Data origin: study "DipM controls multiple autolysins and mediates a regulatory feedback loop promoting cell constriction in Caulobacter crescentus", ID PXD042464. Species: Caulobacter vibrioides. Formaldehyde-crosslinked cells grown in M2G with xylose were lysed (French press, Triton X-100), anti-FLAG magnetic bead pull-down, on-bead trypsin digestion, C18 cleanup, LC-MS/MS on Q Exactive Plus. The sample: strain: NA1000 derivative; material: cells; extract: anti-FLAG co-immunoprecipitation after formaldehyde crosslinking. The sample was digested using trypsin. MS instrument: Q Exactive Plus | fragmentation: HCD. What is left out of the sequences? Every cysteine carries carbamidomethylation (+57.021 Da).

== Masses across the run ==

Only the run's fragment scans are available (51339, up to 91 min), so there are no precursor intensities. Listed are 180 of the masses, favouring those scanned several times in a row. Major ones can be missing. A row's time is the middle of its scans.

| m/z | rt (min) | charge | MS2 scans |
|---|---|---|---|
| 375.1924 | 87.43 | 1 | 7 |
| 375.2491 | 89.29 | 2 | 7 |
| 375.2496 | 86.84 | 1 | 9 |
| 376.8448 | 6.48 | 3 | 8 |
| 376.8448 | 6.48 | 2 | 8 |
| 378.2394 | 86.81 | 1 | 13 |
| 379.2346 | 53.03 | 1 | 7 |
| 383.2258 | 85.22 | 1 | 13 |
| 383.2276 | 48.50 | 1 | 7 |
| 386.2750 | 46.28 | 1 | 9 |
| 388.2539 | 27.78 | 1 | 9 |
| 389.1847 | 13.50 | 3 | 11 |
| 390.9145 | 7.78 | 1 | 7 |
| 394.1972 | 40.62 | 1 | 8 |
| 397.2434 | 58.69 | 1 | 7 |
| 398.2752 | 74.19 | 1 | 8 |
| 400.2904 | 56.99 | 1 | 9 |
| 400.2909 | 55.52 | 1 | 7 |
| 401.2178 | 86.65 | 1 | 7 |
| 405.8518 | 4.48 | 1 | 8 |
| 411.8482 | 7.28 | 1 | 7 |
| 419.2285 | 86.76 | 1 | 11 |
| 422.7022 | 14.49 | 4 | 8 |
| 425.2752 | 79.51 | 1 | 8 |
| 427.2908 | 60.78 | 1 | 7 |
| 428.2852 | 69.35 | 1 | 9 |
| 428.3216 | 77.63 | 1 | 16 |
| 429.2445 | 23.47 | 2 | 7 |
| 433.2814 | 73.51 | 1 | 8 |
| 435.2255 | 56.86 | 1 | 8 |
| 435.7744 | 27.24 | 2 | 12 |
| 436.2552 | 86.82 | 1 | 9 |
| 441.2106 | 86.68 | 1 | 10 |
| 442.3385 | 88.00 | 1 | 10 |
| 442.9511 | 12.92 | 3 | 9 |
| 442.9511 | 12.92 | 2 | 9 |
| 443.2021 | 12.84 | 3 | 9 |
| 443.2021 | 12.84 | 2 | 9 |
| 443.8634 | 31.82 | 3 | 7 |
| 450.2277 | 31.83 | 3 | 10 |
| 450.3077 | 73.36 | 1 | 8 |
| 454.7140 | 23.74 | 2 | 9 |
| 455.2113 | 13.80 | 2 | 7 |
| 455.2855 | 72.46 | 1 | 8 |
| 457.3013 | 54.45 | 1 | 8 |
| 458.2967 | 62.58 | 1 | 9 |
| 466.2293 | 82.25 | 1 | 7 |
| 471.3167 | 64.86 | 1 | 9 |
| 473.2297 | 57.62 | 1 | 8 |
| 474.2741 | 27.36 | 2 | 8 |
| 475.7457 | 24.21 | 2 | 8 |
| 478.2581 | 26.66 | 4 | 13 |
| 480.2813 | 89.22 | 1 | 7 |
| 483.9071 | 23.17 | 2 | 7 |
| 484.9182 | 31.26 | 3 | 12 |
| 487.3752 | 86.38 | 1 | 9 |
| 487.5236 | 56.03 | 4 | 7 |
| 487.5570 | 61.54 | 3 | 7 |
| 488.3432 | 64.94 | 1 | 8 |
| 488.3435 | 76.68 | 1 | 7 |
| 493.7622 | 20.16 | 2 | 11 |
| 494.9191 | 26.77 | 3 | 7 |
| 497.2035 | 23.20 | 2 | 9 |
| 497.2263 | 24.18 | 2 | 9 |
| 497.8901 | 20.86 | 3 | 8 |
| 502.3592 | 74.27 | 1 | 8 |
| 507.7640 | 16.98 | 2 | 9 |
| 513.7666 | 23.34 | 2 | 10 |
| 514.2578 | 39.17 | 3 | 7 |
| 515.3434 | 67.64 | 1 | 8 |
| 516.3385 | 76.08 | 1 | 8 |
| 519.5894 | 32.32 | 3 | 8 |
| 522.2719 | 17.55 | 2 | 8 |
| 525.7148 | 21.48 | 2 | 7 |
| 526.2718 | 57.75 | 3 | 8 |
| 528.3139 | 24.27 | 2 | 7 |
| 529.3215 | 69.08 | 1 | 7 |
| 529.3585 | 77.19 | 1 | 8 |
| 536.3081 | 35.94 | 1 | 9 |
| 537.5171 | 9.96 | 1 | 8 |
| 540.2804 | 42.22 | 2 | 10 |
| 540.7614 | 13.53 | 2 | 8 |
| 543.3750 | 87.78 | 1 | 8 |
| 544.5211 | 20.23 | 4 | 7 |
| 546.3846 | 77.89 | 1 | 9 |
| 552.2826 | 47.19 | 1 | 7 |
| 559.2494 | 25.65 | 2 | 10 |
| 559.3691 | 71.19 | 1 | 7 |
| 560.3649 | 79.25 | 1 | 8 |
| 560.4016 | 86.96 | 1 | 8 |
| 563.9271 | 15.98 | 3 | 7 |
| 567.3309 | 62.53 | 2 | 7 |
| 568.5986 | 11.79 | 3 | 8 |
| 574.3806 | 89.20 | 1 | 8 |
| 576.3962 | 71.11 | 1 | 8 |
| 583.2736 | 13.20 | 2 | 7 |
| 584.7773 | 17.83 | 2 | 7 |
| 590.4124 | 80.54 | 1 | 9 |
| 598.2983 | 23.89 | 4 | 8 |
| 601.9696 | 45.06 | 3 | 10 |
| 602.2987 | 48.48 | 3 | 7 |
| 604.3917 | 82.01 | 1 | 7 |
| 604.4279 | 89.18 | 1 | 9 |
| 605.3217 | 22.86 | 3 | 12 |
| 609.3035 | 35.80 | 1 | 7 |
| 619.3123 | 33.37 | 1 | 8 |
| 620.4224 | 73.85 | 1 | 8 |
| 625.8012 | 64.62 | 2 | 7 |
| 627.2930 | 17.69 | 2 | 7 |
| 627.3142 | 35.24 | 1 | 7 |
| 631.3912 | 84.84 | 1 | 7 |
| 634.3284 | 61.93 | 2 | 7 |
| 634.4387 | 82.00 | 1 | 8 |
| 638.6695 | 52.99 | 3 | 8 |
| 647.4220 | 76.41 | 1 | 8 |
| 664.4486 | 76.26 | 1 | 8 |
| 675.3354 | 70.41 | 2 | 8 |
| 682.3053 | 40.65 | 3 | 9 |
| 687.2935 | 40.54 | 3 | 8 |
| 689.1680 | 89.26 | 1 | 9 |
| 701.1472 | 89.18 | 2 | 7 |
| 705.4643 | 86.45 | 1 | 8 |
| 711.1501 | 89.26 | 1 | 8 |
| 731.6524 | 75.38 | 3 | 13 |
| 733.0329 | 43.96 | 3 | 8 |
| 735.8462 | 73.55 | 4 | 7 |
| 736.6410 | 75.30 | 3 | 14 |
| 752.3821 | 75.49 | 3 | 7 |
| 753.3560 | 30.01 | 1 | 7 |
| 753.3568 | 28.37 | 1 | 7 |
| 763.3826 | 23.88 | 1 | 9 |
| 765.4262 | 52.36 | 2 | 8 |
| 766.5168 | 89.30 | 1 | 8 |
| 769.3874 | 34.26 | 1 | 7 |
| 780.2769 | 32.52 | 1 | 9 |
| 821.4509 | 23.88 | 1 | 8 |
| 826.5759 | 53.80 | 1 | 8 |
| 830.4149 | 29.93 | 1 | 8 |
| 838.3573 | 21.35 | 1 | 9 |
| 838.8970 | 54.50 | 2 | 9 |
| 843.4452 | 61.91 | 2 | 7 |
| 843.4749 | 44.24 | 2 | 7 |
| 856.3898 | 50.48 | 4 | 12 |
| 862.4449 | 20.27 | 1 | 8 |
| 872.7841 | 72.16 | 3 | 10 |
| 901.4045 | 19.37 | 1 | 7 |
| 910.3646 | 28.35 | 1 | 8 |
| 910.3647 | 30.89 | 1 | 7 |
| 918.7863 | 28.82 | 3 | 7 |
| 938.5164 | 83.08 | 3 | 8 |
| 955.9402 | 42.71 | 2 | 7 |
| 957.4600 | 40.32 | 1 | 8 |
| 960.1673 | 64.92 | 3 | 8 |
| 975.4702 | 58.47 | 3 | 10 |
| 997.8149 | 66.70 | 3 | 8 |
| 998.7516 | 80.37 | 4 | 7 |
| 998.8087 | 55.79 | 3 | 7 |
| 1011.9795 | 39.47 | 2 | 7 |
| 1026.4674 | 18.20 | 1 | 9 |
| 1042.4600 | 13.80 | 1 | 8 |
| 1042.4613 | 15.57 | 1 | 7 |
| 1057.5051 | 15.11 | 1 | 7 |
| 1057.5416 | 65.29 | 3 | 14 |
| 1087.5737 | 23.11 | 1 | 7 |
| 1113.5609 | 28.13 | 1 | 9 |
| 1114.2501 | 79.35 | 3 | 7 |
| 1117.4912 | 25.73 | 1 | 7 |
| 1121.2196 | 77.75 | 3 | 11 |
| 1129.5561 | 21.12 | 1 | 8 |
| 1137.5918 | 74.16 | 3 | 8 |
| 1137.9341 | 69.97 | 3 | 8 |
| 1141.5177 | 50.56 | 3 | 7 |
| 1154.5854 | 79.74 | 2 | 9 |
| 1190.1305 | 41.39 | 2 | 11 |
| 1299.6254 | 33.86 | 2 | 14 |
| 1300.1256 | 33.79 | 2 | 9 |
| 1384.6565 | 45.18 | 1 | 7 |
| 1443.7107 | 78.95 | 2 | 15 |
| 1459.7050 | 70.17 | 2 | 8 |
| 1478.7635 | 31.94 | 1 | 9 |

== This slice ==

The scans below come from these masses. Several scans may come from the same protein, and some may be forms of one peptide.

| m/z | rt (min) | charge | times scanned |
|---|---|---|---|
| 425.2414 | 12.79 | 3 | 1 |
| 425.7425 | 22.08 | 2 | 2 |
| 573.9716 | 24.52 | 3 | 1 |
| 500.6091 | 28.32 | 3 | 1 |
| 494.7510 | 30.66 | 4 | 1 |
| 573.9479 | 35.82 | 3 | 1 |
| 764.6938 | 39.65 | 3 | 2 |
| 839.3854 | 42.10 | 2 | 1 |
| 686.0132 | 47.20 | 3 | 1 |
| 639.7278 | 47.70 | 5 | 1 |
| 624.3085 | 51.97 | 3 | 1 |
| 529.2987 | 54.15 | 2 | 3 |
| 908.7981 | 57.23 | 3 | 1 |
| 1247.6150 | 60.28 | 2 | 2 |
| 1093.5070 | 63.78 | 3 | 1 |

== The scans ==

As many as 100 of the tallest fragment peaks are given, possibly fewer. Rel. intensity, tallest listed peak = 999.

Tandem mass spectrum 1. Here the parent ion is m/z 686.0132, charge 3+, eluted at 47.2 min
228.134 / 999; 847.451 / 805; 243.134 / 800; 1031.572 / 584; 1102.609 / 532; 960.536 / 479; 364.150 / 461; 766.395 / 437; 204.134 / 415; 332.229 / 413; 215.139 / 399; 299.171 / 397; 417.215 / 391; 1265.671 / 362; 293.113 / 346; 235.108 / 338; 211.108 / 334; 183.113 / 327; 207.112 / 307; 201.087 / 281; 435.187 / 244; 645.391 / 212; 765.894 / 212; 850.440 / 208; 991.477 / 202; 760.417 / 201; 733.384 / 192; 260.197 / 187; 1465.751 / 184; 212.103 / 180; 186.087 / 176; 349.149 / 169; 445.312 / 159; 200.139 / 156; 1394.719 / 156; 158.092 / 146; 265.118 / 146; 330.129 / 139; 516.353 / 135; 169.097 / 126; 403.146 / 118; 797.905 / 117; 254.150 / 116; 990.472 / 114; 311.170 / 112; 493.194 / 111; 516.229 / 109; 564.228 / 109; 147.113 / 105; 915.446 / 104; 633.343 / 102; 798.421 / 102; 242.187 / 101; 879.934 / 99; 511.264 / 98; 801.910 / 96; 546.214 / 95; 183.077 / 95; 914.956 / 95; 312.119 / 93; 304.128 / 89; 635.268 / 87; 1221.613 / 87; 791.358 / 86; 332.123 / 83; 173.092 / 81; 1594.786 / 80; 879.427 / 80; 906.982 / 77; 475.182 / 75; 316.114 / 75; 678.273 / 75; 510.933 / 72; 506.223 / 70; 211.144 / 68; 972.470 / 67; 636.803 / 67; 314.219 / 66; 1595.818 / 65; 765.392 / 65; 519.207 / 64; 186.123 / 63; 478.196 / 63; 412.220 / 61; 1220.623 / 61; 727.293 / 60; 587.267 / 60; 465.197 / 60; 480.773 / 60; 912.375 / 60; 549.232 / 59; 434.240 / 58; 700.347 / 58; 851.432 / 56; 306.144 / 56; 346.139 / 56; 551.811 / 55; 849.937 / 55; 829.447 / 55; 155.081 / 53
Annotation: b2 228.13, y8 847.45, y10 1031.57, y11 1102.61, y9 960.54, internal AYE 364.15, y2 204.13, y3 332.23, b3 299.17, y12 1265.67, internal YE 293.11, internal AY 235.11, b2-NH3 211.11, internal AY-CO 207.11, internal EA 201.09, internal AYEA 435.19, y6 645.39, y7 760.42, y14^2+ 733.38, y14 1465.75, internal NA 186.09, internal NAY 349.15, y4 445.31, a2 200.14, y13 1394.72, internal NA-CO 158.09, internal YE-CO 265.12, internal EAE 330.13, y5 516.35, internal SDEA 403.15, y15^2+ 797.91, internal YEAE 493.19, y1 147.11, y12^2+ 633.34, internal LK 242.19, y16^2+ isotope 879.93, internal EA-H2O 183.08, y17^2+ 914.96, internal EAE-H2O 312.12, b7 791.36, internal EA-CO 173.09, y15 1594.79, y16^2+ 879.43, internal DEA 316.11, y3-H2O 314.22, y2-H2O 186.12, internal NAYE 478.20, y9^2+ 480.77, internal YAA 306.14, internal AYE-H2O 346.14, y11^2+ 551.81, y8-H2O 829.45
Best candidate: INAYEAEYAALSDEALKGK (99%)
Source protein: Protein translocase subunit SecA (secA, B8H392)

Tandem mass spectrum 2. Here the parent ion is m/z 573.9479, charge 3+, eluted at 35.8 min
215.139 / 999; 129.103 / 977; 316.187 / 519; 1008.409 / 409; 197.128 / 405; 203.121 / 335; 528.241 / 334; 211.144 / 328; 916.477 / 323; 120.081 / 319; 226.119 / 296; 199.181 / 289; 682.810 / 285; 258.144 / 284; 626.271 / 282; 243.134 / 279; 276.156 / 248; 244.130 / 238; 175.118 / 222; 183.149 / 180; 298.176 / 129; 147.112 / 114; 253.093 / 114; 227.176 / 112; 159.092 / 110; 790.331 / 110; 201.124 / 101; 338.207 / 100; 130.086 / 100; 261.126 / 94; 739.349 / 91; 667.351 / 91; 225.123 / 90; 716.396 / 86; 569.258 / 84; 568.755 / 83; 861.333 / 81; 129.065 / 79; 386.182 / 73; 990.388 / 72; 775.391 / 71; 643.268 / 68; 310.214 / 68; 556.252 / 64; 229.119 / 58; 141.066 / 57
Annotation: a2 215.14, y1-H2O 129.10, y8 1008.41, y4 528.24, immonium F 120.08, internal LI-CO 199.18, y11^2+ 682.81, y2-H2O 258.14, y10^2+ 626.27, b2 243.13, y2 276.16, internal DK 244.13, y1 147.11, internal DH 253.09, internal LI 227.18, y6 790.33, internal LD-CO 201.12, b3-H2O 338.21, y1-NH3 130.09, y12^2+ 739.35, b2-H2O 225.12, y9^2+ isotope 569.26, y9^2+ 568.76, y8-H2O 990.39, y5 643.27, internal LD 229.12
Best candidate: ELILDKSMFDHDEK (99%)
Source protein: Protein translocase subunit SecA (secA, B8H392)

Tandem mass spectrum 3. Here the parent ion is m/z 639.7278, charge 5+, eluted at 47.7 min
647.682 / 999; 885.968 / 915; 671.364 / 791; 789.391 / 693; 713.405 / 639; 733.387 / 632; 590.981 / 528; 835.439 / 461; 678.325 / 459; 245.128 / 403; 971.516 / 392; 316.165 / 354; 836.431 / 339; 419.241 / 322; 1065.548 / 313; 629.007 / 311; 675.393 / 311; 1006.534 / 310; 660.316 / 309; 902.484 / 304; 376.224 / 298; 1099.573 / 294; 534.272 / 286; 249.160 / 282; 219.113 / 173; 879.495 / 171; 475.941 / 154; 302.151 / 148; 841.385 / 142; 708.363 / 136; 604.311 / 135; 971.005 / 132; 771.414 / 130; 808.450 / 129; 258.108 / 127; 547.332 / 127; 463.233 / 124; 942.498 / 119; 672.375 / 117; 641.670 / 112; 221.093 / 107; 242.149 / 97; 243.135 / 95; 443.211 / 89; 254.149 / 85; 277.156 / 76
Annotation: y17^3+ 647.68, y15^2+ 885.97, y18^3+ 671.36, y12^2+ 713.41, y20^3+ 733.39, y15^3+ 590.98, y14^2+ 835.44, internal PF 245.13, internal PFA 316.17, y3 419.24, y5 675.39, y18^2+ 1006.53, y20^2+ 1099.57, internal PFAFA 534.27, internal FA 219.11, y12^3+ 475.94, y17^2+ 971.01, internal GEA 258.11, y4 547.33, internal PFAF 463.23, y16^2+ 942.50, internal GY 221.09, internal LQ 242.15, b3 254.15
Best candidate: GVPFAFASGYGEAGLTEDHRGSTVLQKPFR (90%)
Source protein: Single domain receiver protein MrrA (mrrA, A0A0H3CCE3)

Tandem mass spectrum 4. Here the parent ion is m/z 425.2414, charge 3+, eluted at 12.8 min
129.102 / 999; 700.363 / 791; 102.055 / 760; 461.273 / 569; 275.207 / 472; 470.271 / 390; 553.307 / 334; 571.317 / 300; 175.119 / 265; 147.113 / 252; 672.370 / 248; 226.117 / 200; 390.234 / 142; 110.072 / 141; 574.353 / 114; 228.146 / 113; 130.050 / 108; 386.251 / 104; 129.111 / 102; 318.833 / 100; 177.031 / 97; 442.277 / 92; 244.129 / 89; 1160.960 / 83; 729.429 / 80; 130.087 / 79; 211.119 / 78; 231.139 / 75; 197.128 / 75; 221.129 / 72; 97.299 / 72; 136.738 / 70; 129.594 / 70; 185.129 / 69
Annotation: y1-H2O 129.10, b6 700.36, immonium E 102.06, y4 461.27, y2 275.21, b4 470.27, b5-H2O 553.31, b5 571.32, y1 147.11, a6 672.37, y3 390.23, y5 574.35, b2 228.15, a4 442.28, internal DK 244.13, y1-NH3 130.09, b2-NH3 211.12, y4^2+ 231.14, y2-NH3^2+ 129.59, internal IA 185.13
Best candidate: ARLETEIADKK (99%)
Source protein: Protein translocase subunit SecA (secA, B8H392)

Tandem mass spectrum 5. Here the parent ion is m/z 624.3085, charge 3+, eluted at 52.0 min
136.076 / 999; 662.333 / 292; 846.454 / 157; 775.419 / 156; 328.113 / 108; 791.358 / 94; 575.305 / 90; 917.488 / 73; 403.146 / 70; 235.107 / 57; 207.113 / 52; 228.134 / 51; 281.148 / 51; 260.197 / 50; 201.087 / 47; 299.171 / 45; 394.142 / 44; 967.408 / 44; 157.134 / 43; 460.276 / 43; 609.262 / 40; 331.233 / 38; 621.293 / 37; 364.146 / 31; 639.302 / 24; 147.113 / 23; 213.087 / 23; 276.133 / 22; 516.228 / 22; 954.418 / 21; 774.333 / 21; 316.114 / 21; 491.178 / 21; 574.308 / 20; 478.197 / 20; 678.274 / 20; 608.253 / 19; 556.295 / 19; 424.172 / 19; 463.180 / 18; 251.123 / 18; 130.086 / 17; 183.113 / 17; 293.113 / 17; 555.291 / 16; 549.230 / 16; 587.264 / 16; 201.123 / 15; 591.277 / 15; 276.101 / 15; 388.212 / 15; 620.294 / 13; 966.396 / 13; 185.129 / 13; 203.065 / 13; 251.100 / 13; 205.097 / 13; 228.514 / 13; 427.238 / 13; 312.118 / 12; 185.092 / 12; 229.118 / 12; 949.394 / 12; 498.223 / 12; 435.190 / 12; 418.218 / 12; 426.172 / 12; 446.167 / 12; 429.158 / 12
Against scan 1, the neutral mass is about 185.11 Da lighter. The peaks in common include scan 1's b2, b3, b7 and y1. Moved by the same mass: that scan's y4 to 260.20 (y2 here), y5 to 331.23 (y3 here), y6 to 460.28 (y4 here), y7 to 575.31 (y5 here), y8 to 662.33 (y6 here).
Annotation: immonium Y 136.08, y6 662.33, y8 846.45, y7 775.42, b7 791.36, y5 575.31, y9 917.49, internal SDEA 403.15, internal AY 235.11, internal AY-CO 207.11, b2 228.13, y2 260.20, internal EA 201.09, b3 299.17, internal AL-CO 157.13, y4 460.28, y3 331.23, internal AYE 364.15, y1 147.11, b8 954.42, b7-NH3 774.33, internal DEA 316.11, y1-NH3 130.09, internal LS-H2O 183.11, internal YE 293.11, internal LS 201.12, b5 591.28, y7^2+ 388.21, internal AL 185.13, internal SD 203.07, internal AYEA 435.19
Best candidate: INAYEAEYAALSDEALK (99%)
Source protein: Protein translocase subunit SecA (secA, B8H392)

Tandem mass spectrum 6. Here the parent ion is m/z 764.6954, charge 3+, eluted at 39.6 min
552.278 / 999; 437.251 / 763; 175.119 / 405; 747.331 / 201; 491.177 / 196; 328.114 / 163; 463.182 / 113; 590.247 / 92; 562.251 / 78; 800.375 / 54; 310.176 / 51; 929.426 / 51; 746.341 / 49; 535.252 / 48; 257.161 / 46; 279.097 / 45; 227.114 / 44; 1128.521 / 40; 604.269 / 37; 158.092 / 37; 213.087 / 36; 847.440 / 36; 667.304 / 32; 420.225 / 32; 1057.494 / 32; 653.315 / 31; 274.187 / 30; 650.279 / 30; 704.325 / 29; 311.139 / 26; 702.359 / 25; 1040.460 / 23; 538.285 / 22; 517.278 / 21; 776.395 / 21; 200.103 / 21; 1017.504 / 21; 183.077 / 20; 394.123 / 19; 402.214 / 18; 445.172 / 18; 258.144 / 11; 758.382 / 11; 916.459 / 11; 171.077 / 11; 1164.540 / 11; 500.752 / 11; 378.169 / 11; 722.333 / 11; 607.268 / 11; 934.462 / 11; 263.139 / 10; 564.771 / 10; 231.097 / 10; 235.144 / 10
Annotation: y6 800.38, y2 310.18, y7 929.43, y9 1128.52, b9 847.44, y8 1057.49, y5 653.32, y8-NH3 1040.46, y4 538.29, b5 517.28, b8 776.40, b11-H2O 1017.50, b8-H2O 758.38, b10-H2O 916.46, b12 1164.54, b10 934.46, y9^2+ 564.77
Best candidate: KLSGMTGTASTEAQEFDDIYK (90%)
Source protein: Protein translocase subunit SecA (secA, B8H392)

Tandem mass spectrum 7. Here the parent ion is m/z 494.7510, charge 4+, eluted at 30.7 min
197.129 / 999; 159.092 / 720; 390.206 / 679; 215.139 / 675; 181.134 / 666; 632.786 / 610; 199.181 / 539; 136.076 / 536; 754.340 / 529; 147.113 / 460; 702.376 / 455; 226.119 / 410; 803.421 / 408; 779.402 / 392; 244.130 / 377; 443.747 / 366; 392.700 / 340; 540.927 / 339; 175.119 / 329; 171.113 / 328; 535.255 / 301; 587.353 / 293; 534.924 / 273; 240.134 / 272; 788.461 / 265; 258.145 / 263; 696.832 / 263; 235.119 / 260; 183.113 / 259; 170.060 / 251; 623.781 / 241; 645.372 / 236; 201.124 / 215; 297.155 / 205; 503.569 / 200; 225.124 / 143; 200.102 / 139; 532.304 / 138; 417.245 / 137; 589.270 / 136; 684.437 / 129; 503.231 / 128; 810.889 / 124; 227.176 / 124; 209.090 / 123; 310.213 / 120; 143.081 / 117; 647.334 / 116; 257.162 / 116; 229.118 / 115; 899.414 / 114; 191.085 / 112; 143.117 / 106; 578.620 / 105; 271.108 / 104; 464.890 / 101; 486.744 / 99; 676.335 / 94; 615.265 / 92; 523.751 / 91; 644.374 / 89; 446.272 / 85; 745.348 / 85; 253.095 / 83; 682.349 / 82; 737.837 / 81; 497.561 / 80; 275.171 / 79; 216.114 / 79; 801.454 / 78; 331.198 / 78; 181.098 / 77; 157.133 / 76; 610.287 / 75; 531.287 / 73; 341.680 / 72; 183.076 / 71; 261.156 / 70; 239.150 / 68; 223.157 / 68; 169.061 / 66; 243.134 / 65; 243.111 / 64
Compared with scan 2, this peptide measures about 256.15 Da heavier. Recurring here: that scan's b2 and y1. Moved by the same mass, divided by the ion's charge: scan 2's y2 to 532.30 (y4 here), y5 to 899.41 (y7 here), y9^2+ to 696.83 (y11^2+ here), y10^2+ to 754.34 (y12^2+ here), y11^2+ to 810.89 (y13^2+ here).
Annotation: a2 215.14, y10^2+ 632.79, y12^2+ 754.34, y1 147.11, y6^2+ 392.70, y13^3+ 540.93, y2-NH3 258.15, y11^2+ 696.83, y10-H2O^2+ 623.78, y12^3+ isotope 503.57, b2-H2O 225.12, y4 532.30, y9^2+ 589.27, y12^3+ 503.23, y13^2+ 810.89, y5 647.33, y2-H2O 257.16, y7 899.41, y14^3+ 578.62, y11^3+ 464.89, y8^2+ 523.75, y12-H2O^2+ 745.35, y2 275.17, b2 243.13
Best candidate: ELILDKSMFDHDEKQK (99%)
Source protein: Protein translocase subunit SecA (secA, B8H392)

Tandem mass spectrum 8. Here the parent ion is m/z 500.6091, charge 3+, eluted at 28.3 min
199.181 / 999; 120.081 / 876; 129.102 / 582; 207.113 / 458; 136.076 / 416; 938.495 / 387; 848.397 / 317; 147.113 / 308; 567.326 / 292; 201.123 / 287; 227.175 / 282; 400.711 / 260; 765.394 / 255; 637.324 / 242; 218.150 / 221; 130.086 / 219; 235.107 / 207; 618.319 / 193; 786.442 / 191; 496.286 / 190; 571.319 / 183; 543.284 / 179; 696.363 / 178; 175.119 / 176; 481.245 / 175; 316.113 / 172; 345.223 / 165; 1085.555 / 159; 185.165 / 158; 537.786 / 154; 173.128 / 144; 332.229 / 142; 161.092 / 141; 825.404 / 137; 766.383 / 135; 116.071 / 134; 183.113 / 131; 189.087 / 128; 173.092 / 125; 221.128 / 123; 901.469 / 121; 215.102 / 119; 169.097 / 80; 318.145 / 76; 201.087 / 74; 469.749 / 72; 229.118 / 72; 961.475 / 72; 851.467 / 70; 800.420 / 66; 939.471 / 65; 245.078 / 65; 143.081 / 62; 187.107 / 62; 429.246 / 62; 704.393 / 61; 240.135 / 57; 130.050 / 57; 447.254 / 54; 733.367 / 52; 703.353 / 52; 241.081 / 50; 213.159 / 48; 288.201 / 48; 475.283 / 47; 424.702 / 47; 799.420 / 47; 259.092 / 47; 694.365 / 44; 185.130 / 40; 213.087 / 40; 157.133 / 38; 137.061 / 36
Annotation: a2 199.18, immonium F 120.08, y1-H2O 129.10, y8 938.50, y1 147.11, b2 227.18, y11^2+ 637.32, y1-NH3 130.09, y9^2+ 543.28, y9 1085.56, y3 332.23, y8^2+ 469.75, y7 851.47, y4-H2O 429.25, y6 704.39, y4 447.25
Best candidate: LLSTFSFEKDGKK (99%)
Source protein: Protein translocase subunit SecA (secA, B8H392)

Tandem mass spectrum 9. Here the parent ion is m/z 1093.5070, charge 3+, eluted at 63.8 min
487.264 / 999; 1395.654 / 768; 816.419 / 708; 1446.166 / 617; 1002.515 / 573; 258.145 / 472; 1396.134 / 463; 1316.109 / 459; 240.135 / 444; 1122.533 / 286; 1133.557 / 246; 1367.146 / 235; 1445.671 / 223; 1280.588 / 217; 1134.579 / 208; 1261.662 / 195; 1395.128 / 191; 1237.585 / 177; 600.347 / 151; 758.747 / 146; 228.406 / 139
Annotation: y4 487.26, y7 816.42, y26^2+ isotope 1446.17, y9 1002.52, b3 258.15, y23^2+ 1316.11, b3-H2O 240.14, y10 1133.56, y26^2+ 1445.67, y22^2+ 1280.59, y11 1261.66, y25^2+ 1395.13, y5 600.35
Best candidate: LSGMTGTASTEAQEFDDIYKMSVSEIPTNR (90%)
Source protein: Protein translocase subunit SecA (secA, B8H392)

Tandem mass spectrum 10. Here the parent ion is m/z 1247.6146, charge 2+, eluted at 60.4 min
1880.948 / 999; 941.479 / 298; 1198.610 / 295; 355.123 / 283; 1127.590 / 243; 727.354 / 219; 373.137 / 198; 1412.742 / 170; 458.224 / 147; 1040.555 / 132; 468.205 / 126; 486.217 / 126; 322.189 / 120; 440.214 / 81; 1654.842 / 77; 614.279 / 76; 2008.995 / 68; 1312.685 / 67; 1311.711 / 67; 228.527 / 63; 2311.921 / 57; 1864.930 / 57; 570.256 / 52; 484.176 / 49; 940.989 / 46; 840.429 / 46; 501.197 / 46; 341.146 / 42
Annotation: y16 1880.95, y7 941.48, y10 1198.61, b4-H2O 355.12, y9 1127.59, y5 727.35, b4 373.14, y12 1412.74, a5 458.22, y8 1040.56, b5-H2O 468.21, b5 486.22, y2 322.19, y14 1654.84, b6 614.28, y17 2009.00, y11 1311.71, internal PENQT 570.26, y16^2+ 940.99, y6 840.43, internal PEN 341.15
Best candidate: EGADIQPENQTLASVTIQNYFR (99%)
Source protein: Protein translocase subunit SecA (secA, B8H392)

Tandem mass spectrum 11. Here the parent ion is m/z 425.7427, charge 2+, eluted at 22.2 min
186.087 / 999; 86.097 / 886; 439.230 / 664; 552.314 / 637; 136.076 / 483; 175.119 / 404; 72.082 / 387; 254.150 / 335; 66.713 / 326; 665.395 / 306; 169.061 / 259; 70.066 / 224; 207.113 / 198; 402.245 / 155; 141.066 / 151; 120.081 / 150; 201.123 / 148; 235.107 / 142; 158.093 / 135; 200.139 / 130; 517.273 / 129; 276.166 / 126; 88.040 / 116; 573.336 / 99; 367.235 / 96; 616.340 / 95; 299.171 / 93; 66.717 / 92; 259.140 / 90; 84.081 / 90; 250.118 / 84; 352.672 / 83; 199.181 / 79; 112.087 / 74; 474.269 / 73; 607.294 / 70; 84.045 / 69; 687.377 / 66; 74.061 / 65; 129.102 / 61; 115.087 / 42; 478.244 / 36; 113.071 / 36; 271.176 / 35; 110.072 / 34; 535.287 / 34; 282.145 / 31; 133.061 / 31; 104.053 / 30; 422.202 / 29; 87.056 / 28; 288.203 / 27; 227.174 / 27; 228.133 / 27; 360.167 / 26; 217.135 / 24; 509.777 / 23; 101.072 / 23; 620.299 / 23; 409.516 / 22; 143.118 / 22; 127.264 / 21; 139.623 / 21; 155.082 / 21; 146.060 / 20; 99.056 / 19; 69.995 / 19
Annotation: b2 186.09, immonium L/I 86.10, y3 439.23, y4 552.31, immonium Y 136.08, y1 175.12, y5 665.40, b2-NH3 169.06, a2 158.09, internal NI-CO 200.14, y2 276.17, b3 299.17, y2-NH3 259.14, internal IL-CO 199.18, immonium R-NH3 112.09, immonium T 74.06, a3 271.18, y4-NH3 535.29, b3-NH3 282.15, y3-NH3 422.20, immonium N 87.06, internal IL 227.17, internal NI 228.13
Best candidate: ANILYTR (99%)
Source protein: Protein translocase subunit SecA (secA, B8H392)
Probable second peptide in the scan: YAVDGLGR, charge 2, m/z 425.72; its peaks: b2 235.11, y4 402.25, y5 517.27, y6 616.34, y7 687.38

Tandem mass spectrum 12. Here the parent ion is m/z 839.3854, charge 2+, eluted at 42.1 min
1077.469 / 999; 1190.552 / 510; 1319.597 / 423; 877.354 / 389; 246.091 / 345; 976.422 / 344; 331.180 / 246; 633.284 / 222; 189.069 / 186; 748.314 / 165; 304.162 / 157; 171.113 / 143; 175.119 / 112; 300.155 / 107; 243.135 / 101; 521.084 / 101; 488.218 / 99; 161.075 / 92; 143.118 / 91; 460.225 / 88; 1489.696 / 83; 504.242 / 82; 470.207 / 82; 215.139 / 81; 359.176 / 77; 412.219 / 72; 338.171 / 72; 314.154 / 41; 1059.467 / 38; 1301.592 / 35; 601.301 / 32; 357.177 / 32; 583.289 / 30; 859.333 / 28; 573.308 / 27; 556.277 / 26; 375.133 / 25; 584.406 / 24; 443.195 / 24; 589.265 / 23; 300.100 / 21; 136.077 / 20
Annotation: y9 1077.47, y10 1190.55, y11 1319.60, y7 877.35, b3 246.09, y8 976.42, a4 331.18, y5 633.28, b2 189.07, y6 748.31, y2 304.16, internal GL 171.11, y1 175.12, internal GLE 300.16, internal LE 243.14, b5 488.22, a2 161.08, internal GL-CO 143.12, a5 460.23, y13 1489.70, y4 504.24, b5-H2O 470.21, internal IT 215.14, b4 359.18, y9-H2O 1059.47, y11-H2O 1301.59, b6 601.30, b6-H2O 583.29, a6 573.31
Best candidate: GMGLEITVEDEAEER (99%)
Source protein: Protein translocase subunit SecA (secA, B8H392)

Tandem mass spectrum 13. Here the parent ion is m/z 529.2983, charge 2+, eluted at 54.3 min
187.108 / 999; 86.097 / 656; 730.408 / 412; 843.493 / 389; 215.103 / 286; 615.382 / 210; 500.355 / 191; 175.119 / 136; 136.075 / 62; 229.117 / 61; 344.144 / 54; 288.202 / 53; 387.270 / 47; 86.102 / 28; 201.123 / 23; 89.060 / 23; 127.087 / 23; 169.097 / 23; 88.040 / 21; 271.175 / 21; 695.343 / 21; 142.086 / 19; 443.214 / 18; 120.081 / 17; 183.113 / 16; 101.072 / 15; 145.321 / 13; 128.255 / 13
Annotation: a2 187.11, immonium L/I 86.10, y6 730.41, y7 843.49, b2 215.10, y5 615.38, y4 500.36, y1 175.12, internal ID 229.12, internal IDD 344.14, y2 288.20, y3 387.27, internal ID-CO 201.12, a1 88.04, y2-NH3 271.18, b4 443.21
Best candidate: DVIDDLVLR (99%)
Source protein: Protein translocase subunit SecA (secA, B8H392)

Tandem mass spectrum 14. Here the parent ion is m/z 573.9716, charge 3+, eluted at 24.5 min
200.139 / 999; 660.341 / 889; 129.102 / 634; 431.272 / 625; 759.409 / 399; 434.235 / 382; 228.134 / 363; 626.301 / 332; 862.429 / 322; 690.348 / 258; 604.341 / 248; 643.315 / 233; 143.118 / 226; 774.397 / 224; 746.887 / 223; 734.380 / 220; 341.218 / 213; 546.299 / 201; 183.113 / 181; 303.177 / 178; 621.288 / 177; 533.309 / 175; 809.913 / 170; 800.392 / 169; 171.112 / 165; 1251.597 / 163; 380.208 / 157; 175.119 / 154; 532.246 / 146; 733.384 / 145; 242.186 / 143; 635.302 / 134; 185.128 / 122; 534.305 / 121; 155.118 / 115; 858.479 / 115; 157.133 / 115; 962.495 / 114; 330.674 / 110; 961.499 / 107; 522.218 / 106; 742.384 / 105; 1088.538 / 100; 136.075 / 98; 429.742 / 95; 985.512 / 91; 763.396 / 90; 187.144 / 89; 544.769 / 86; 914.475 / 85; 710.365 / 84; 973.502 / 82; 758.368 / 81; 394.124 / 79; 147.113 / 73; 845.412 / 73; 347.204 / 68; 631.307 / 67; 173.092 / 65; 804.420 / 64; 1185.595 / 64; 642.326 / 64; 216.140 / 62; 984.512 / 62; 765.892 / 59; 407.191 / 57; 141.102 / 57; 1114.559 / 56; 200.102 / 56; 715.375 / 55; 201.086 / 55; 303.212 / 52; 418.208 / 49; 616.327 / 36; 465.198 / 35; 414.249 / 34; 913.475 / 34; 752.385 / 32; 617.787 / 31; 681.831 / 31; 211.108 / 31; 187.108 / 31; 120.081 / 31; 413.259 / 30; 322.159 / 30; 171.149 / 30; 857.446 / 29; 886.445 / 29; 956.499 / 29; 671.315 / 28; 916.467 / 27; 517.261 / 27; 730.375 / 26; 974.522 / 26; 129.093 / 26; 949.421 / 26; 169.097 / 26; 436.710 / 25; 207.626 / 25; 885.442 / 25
Annotation: a2 200.14, y5 660.34, y1-H2O 129.10, y3 431.27, y6 759.41, b2 228.13, y10^2+ 626.30, b7 862.43, y11^2+ 690.35, y5-NH3 643.32, y12^2+ 746.89, b3 341.22, y4 546.30, y10 1251.60, y6^2+ 380.21, internal LK 242.19, y7 858.48, b8 isotope 962.50, y5^2+ 330.67, b8 961.50, internal KYDD 522.22, y6-NH3 742.38, y9 1088.54, immonium Y 136.08, y7^2+ 429.74, y9^2+ 544.77, y8 973.50, internal YDD 394.12, y1 147.11, y5-H2O 642.33, y3^2+ 216.14, internal KYD 407.19, y2 303.21, y3-NH3 414.25, y10-NH3^2+ 617.79, y11-NH3^2+ 681.83, b2-NH3 211.11, y3-H2O 413.26, y5-NH3^2+ 322.16, b6-NH3 730.38, y3-NH3^2+ 207.63
Best candidate: NLLKYDDVVNDQRK (99%)
Source protein: Protein translocase subunit SecA (secA, B8H392)
Probable second peptide in the scan: VAQTREDLAEAVSTAR, charge 3, m/z 572.97; its peaks: b2 171.11, y1 175.12, y3 347.20, y4 434.24, y6 604.34, y7 733.38, b7 800.39, y8 804.42, b8 913.48, b9 984.51

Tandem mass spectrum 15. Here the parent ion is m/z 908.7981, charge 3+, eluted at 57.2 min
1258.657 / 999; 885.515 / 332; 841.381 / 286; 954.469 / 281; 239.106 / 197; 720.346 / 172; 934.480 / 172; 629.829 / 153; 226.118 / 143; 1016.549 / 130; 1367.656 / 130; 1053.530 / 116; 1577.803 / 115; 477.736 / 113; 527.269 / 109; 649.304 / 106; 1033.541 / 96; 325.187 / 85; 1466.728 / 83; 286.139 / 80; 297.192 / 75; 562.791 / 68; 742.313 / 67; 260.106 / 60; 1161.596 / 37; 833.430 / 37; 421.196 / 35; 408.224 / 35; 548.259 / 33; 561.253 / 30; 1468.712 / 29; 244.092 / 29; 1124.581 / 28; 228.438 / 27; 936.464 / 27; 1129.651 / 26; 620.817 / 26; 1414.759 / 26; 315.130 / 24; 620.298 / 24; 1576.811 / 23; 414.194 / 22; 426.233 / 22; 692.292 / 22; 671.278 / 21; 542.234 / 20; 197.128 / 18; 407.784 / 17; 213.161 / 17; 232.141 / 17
Annotation: y13 1258.66, b7 841.38, b8 954.47, y7 720.35, y9 934.48, y13^2+ 629.83, internal PGA 226.12, b13 1367.66, b9 1053.53, b8^2+ 477.74, b9^2+ 527.27, y6 649.30, y10 1033.54, internal AGVP 325.19, b14 1466.73, internal VAD 286.14, b10^2+ 562.79, b6 742.31, internal MAG 260.11, y12 1161.60, y8 833.43, b7^2+ 421.20, y5 548.26, internal DAG 244.09, b10 1124.58, b8-H2O 936.46, y13-H2O^2+ 620.82, y15 1414.76, internal ADAG 315.13, b11^2+ 620.30, internal PGAVT 426.23, b5 671.28, b4 542.23, internal VP 197.13, internal VI 213.16, y2 232.14
Best candidate: FHEQEAVIVADAGVPGAVTIATNMAGR (99%)
Source protein: Protein translocase subunit SecA (secA, B8H392)

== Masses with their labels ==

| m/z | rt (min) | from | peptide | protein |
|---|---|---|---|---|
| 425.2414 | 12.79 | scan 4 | ARLETEIADKK | secA |
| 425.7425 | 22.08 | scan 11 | ANILYTR | secA |
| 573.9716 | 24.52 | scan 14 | NLLKYDDVVNDQRK | secA |
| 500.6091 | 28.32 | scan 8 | LLSTFSFEKDGKK | secA |
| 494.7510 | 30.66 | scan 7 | ELILDKSMFDHDEKQK | secA |
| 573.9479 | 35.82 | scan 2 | ELILDKSMFDHDEK | secA |
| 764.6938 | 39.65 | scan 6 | KLSGMTGTASTEAQEFDDIYK | secA |
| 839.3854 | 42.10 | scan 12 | GMGLEITVEDEAEER | secA |
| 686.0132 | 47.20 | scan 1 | INAYEAEYAALSDEALKGK | secA |
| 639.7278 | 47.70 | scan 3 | GVPFAFASGYGEAGLTEDHRGSTVLQKPFR | mrrA |
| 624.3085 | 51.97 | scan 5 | INAYEAEYAALSDEALK | secA |
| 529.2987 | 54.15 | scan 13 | DVIDDLVLR | secA |
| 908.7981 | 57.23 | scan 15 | FHEQEAVIVADAGVPGAVTIATNMAGR | secA |
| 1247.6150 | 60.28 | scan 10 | EGADIQPENQTLASVTIQNYFR | secA |
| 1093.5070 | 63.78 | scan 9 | LSGMTGTASTEAQEFDDIYKMSVSEIPTNR | secA |

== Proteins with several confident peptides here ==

- Scans 1, 2, 4, 5, 6, 7, 8, 9, 10, 11, 12, 13, 14 and 15: 14 peptides of Protein translocase subunit SecA (secA, B8H392). These scans cover residues 27-45, 244-259, 306-312, 351-372, 376-406, 458-470, 483-509, 532-557, 656-669 and 694-702 of its 923 residues.